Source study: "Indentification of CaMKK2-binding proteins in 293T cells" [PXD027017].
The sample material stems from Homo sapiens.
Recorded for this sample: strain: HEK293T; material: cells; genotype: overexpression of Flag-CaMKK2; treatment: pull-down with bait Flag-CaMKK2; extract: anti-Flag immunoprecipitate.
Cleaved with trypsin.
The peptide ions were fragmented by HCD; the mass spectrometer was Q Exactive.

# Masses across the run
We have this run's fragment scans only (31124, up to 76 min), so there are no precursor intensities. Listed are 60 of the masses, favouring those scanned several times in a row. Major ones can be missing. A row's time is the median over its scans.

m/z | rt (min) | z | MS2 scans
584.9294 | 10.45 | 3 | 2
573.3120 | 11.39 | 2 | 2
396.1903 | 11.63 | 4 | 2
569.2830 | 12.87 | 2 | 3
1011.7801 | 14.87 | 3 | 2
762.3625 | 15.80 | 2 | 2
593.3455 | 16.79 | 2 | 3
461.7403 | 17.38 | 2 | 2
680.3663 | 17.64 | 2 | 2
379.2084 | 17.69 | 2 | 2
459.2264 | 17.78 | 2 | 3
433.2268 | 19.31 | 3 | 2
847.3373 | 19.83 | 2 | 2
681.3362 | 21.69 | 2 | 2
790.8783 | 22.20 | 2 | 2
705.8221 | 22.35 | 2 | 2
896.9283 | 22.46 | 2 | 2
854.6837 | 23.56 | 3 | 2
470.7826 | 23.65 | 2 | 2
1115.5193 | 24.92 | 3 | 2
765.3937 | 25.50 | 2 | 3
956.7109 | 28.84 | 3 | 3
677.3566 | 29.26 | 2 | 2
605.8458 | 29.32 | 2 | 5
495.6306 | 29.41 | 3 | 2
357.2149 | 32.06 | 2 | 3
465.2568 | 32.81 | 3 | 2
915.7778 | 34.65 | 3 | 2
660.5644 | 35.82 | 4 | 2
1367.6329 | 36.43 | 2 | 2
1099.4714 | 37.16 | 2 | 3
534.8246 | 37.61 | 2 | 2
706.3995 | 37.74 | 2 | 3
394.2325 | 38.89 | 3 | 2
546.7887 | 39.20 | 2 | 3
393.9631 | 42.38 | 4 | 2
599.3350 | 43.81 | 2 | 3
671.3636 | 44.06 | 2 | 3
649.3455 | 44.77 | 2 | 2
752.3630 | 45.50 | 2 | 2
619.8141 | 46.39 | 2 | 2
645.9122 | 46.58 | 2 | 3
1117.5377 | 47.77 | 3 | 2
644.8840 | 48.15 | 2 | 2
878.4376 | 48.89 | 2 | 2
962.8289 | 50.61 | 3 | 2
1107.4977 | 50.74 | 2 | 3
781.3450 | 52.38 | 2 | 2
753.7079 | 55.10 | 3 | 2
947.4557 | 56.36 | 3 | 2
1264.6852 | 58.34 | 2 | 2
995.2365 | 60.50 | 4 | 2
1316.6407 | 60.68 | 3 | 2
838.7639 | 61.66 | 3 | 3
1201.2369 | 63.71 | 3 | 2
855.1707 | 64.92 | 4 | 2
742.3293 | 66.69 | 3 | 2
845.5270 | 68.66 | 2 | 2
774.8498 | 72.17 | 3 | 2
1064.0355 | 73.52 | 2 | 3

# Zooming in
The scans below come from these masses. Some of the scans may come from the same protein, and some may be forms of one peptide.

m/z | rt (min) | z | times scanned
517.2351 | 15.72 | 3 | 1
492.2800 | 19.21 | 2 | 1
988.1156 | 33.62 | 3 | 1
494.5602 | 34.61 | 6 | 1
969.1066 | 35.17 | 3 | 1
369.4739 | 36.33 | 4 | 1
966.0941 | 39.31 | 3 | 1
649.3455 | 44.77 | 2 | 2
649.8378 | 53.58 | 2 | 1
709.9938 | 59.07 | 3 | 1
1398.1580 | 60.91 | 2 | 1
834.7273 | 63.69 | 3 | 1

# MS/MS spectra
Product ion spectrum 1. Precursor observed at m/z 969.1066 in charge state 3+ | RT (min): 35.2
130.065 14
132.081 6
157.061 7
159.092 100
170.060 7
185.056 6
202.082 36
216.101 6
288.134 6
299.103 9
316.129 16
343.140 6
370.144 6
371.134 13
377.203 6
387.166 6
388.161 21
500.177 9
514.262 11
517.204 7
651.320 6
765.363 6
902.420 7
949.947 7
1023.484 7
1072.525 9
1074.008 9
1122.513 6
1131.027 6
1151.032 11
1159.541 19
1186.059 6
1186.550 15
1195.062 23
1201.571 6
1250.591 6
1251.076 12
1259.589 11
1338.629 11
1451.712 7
Candidate: SNWEAGNTFTC(+57.02)SVLHEGLHNHHTEK, 99%
Marked peaks: 159.092 W immonium, 185.056 b2-NH3, 202.082 b2, 288.134 WE-CO internal, 316.129 WE internal, 371.134 b3-NH3, 377.203 y3, 387.166 WEA internal, 388.161 b3, 500.177 b4-NH3, 514.262 y4, 517.204 b4, 651.320 y5, 765.363 y6, 902.420 y7, 949.947 y16²⁺, 1023.484 y17²⁺, 1072.525 y9, 1074.008 y18²⁺, 1122.513 y19-NH3²⁺, 1131.027 y19²⁺, 1151.032 y20-NH3²⁺, 1159.541 y20²⁺, 1186.059 y21-H2O²⁺, 1186.550 y21-NH3²⁺, 1195.062 y21²⁺, 1201.571 y10, 1251.076 y22-NH3²⁺, 1259.589 y22²⁺, 1338.629 y11, 1451.712 y12

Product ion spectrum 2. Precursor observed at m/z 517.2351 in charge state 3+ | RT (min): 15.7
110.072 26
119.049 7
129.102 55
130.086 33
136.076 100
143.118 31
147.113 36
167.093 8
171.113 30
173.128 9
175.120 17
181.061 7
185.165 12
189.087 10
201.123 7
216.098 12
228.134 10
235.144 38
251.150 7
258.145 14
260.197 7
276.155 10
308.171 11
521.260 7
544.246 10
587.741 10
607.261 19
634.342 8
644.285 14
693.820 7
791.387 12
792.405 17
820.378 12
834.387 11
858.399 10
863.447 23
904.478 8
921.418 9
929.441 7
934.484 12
Candidate: YVLH(+57.02)C(+57.02)QGTEEEK, 65%
Protein: Eukaryotic peptide chain release factor subunit 1 (ETF1, P62495), if the peptide is right
Marked peaks: 110.072 H immonium, 129.102 y1-H2O, 130.086 y1-NH3, 136.076 Y immonium, 147.113 y1, 235.144 a2, 258.145 y2-H2O, 276.155 y2, 308.171 LH(+57.02) internal, 587.741 y9²⁺, 644.285 y10²⁺, 693.820 y11²⁺, 858.399 b6

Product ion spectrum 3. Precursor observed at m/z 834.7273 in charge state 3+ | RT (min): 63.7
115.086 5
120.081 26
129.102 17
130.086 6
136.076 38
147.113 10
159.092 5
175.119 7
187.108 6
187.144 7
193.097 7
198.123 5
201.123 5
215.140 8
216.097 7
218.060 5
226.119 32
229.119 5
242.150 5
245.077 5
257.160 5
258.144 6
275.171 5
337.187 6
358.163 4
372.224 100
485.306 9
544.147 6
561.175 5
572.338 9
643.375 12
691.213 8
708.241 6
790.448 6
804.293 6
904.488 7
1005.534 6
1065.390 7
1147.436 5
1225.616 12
Candidate: GC(+57.02)DNNFIEDVLGYTNFASIPQK, 99%
Protein: Protein transport protein Sec24B (SEC24B, O95487)
Marked peaks: 120.081 F immonium, 129.102 y1-H2O, 130.086 y1-NH3, 136.076 Y immonium, 147.113 y1, 198.123 PQ-CO internal, 201.123 SI internal, 216.097 TN internal, 218.060 b2, 226.119 PQ internal, 245.077 ED internal, 257.160 y2-H2O, 258.144 y2-NH3, 275.171 y2, 358.163 IED internal, 372.224 y3, 485.306 y4, 544.147 b5-NH3, 561.175 b5, 572.338 y5, 643.375 y6, 691.213 b6-NH3, 708.241 b6, 790.448 y7, 804.293 b7-NH3, 904.488 y8, 1005.534 y9, 1065.390 b9, 1147.436 b10-NH3, 1225.616 y11

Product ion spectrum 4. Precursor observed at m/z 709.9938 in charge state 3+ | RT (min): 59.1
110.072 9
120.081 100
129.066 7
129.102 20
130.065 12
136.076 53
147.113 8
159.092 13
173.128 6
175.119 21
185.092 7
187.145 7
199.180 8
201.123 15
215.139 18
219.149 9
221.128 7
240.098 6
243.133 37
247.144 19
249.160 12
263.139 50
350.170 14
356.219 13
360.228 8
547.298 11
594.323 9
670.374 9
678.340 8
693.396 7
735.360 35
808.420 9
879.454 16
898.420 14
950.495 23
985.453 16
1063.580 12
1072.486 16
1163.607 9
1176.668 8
Candidate: no peptide assigned

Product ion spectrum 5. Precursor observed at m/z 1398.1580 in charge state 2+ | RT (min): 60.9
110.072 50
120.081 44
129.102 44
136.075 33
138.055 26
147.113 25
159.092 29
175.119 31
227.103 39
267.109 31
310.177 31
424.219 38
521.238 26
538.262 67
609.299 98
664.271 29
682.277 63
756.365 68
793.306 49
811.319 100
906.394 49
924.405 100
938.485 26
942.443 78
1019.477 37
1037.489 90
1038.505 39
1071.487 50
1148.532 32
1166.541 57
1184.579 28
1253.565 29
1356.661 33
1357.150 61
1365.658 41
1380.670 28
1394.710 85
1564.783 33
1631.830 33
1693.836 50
Candidate: ETGQEHELIESM(+15.99)PLLEWFANNYK selected as M+1, 99%
Protein: Eukaryotic peptide chain release factor subunit 1 (ETF1, P62495)
Marked peaks: 110.072 H immonium, 120.081 F immonium, 129.102 y1-H2O, 136.075 Y immonium, 147.113 y1, 159.092 W immonium, 267.109 EH internal, 310.177 y2, 424.219 y3, 521.238 y4-NH3, 538.262 y4, 609.299 y5, 664.271 b6-H2O, 682.277 b6, 756.365 y6, 793.306 b7-H2O, 811.319 b7, 906.394 b8-H2O, 924.405 b8, 942.443 y7, 1019.477 b9-H2O, 1037.489 b9, 1071.487 y8, 1148.532 b10-H2O, 1166.541 b10, 1184.579 y9, 1253.565 b11, 1365.658 prec-CH4SO²⁺, 1394.710 y11, 1564.783 y13-CH4SO

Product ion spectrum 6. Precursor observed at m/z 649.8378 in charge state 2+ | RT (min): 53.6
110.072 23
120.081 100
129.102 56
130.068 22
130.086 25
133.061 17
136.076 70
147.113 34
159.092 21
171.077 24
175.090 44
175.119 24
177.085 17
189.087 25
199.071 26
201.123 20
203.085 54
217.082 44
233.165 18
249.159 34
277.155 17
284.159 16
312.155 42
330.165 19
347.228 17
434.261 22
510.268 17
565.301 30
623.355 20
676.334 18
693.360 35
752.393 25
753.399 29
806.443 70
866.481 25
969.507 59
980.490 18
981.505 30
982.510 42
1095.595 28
Candidate: N(+0.98)TLYLQMSSLK, 98%
Marked peaks: 129.102 y1-H2O, 130.086 y1-NH3, 136.076 Y immonium, 147.113 y1, 189.087 a2, 199.071 b2-H2O, 201.123 SL internal, 217.082 b2, 249.159 LY-CO internal, 277.155 LY internal, 312.155 b3-H2O, 330.165 b3, 347.228 y3, 434.261 y4, 565.301 y5, 676.334 y6-NH3, 693.360 y6, 806.443 y7, 969.507 y8

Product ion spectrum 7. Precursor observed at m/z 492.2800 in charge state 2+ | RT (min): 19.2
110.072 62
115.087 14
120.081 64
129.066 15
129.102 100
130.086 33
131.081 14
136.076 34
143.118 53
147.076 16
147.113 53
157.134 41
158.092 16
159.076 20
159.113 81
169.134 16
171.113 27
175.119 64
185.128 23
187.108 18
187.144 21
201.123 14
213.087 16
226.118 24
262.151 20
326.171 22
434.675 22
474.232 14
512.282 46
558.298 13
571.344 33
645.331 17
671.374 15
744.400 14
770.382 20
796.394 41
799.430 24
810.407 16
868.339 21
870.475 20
Candidate: LANNPDIVK, 99%
Protein: Exonuclease 1 (EXO1, Q9UQ84)
Marked peaks: 129.102 y1-H2O, 130.086 y1-NH3, 147.113 y1, 157.134 a2, 185.128 b2, 571.344 y5, 799.430 y7, 870.475 y8

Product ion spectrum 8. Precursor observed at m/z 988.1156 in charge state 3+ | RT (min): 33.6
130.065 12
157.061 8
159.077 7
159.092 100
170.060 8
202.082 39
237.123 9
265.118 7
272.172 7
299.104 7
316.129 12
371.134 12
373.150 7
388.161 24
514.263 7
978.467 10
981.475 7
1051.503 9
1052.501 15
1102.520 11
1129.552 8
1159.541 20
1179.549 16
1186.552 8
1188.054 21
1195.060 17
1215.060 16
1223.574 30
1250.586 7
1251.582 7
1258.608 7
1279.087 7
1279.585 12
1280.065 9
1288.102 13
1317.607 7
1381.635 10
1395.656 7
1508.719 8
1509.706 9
Candidate: SNWEAGNTFTC(+57.02)SVLHEGLHNH(+57.02)HTEK, 35% or SNWEAGNTFTC(+57.02)SVLHEGLH(+57.02)NHHTEK, 35%
Positional isomers that this scan does not fully resolve.
Marked peaks under the best match: 159.092 W immonium, 202.082 b2, 316.129 WE internal, 371.134 b3-NH3, 388.161 b3, 514.263 y4, 978.467 y16²⁺, 1102.520 y18²⁺, 1129.552 y9, 1159.541 y19²⁺, 1179.549 y20-NH3²⁺, 1188.054 y20²⁺, 1215.060 y21-NH3²⁺, 1223.574 y21²⁺, 1258.608 y10, 1279.087 y22-H2O²⁺, 1279.585 y22-NH3²⁺, 1288.102 y22²⁺, 1395.656 y11

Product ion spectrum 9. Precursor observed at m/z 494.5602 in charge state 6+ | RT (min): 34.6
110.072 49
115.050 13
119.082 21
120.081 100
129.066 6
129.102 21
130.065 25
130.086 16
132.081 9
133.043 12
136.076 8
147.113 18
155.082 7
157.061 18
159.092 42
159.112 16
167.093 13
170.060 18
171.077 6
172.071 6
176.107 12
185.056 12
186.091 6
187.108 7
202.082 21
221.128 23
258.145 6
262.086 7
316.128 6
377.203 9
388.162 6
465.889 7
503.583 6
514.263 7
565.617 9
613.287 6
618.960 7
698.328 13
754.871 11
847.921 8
Candidate: SNWEAGNTFTC(+57.02)SVLHEGLHNH(+57.02)HTEK, 10% or SNWEAGNTFTC(+57.02)SVLHEGLH(+57.02)NHHTEK, 10% or SNWEAGNTFTC(+57.02)SVLH(+57.02)EGLHNHHTEK, 10%
Positional isomers that this scan does not fully resolve.
Marked peaks under the best match: 110.072 H immonium, 120.081 F immonium, 129.066 AG internal, 129.102 y1-H2O, 130.086 y1-NH3, 133.043 C(cam) immonium, 147.113 y1, 159.092 W immonium, 159.112 SV-CO internal, 172.071 GN internal, 185.056 b2-NH3, 187.108 SV internal, 202.082 b2, 258.145 y2-H2O, 262.086 TC(+57.02) internal, 316.128 WE internal, 377.203 y3, 388.162 b3, 465.889 y11³⁺, 503.583 y12³⁺, 514.263 y4, 565.617 y14³⁺, 618.960 y15³⁺, 698.328 y11²⁺, 754.871 y12²⁺, 847.921 y14²⁺

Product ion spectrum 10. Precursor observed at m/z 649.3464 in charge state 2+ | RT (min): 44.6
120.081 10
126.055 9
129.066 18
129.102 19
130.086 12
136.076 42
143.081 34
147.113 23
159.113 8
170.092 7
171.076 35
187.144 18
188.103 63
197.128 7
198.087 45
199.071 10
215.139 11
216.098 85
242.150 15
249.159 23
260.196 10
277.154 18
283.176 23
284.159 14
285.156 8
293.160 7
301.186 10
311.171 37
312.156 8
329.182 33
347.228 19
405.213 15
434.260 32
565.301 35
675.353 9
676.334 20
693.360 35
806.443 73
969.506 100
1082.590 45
Compared with scan 6, the neutral mass is about 0.98 Da lighter. Shared peaks include scan 6's y1, y3, y4, y5, y6, y7 and y8. Shifted by that mass: that scan's b2 to 216.098, b3 to 329.182.
Candidate: NTLYLQMSSLK, 99%
Marked peaks: 129.102 y1-H2O, 130.086 y1-NH3, 136.076 Y immonium, 147.113 y1, 187.144 TL-CO internal, 188.103 a2, 197.128 TL-H2O internal, 198.087 b2-H2O, 199.071 b2-NH3, 215.139 TL internal, 216.098 b2, 242.150 LQ internal, 249.159 LY-CO internal, 260.196 y2, 277.154 LY internal, 301.186 a3, 311.171 b3-H2O, 312.156 b3-NH3, 329.182 b3, 347.228 y3, 405.213 YLQ internal, 434.260 y4, 565.301 y5, 675.353 y6-H2O, 676.334 y6-NH3, 693.360 y6, 806.443 y7, 969.506 y8, 1082.590 y9

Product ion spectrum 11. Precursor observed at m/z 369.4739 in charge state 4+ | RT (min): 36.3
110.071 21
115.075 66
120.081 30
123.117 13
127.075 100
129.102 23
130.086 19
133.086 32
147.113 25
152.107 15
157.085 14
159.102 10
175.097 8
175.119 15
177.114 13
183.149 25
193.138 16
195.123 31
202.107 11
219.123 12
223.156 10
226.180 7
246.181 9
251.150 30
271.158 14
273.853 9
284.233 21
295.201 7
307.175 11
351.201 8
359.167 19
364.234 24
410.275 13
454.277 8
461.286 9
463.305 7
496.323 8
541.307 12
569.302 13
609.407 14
Candidate: DSRPLSPILHIVK, 99%
Protein: Protein transport protein Sec24B (SEC24B, O95487)
Marked peaks: 110.071 H immonium, 129.102 y1-H2O, 130.086 y1-NH3, 147.113 y1, 246.181 y2, 273.853 y7³⁺, 359.167 b3, 410.275 y7²⁺, 496.323 y4, 541.307 a5, 569.302 b5, 609.407 y5

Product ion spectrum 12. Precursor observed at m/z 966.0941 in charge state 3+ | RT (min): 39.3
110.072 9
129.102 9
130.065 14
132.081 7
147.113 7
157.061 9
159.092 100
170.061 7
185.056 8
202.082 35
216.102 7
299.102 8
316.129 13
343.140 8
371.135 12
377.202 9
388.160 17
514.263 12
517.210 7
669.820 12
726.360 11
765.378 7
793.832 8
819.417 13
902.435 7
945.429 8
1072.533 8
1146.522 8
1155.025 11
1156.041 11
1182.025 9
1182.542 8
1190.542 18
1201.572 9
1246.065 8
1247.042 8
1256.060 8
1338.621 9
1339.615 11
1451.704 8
Relative to scan 1, the neutral mass is about 9.04 Da lighter. Recurring here: scan 1's y3, y4, y6, y7, y9, y10, y11 and y12. Shifted by that mass, divided by the ion's charge: scan 1's y16²⁺ to 945.429, y20²⁺ to 1155.025, y21²⁺ to 1190.542.
Candidate: SNWEAGNTFTC(+47.98)SVLHEGLHNHHTEK, 85%
Marked peaks: 110.072 H immonium, 129.102 y1-H2O, 147.113 y1, 159.092 W immonium, 185.056 b2-NH3, 202.082 b2, 316.129 WE internal, 371.135 b3-NH3, 377.202 y3, 388.160 b3, 514.263 y4, 517.210 b4, 669.820 y11²⁺, 726.360 y12²⁺, 765.378 y6, 819.417 y14²⁺, 902.435 y7, 945.429 y16²⁺, 1072.533 y9, 1146.522 y20-NH3²⁺, 1155.025 y20²⁺, 1182.025 y21-NH3²⁺, 1190.542 y21²⁺, 1201.572 y10, 1246.065 y22-H2O²⁺, 1338.621 y11, 1339.615 y11 isotope, 1451.704 y12

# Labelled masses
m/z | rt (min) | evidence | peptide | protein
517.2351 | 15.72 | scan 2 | YVLH(+57.02)C(+57.02)QGTEEEK (uncertain) | ETF1, if the peptide is right
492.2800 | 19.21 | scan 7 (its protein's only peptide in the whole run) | LANNPDIVK | EXO1 (rests on one peptide)
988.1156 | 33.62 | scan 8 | SNWEAGNTFTC(+57.02)SVLHEGLHNH(+57.02)HTEK (only a guess) | -
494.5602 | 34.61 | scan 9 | SNWEAGNTFTC(+57.02)SVLHEGLHNH(+57.02)HTEK (only a guess) | -
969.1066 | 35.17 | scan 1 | SNWEAGNTFTC(+57.02)SVLHEGLHNHHTEK | -
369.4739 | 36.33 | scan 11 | DSRPLSPILHIVK | SEC24B
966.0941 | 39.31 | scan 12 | SNWEAGNTFTC(+47.98)SVLHEGLHNHHTEK | -
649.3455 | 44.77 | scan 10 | NTLYLQMSSLK | -
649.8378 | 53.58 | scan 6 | N(+0.98)TLYLQMSSLK | -
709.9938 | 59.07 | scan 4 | unknown | -
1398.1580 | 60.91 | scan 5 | ETGQEHELIESM(+15.99)PLLEWFANNYK selected as M+1 | ETF1
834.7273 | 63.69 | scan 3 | GC(+57.02)DNNFIEDVLGYTNFASIPQK | SEC24B

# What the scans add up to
- Scans 3 and 11: 2 peptides of Protein transport protein Sec24B (SEC24B, O95487). These scans cover residues 1174-1195 and 1219-1231 of its 1268 residues.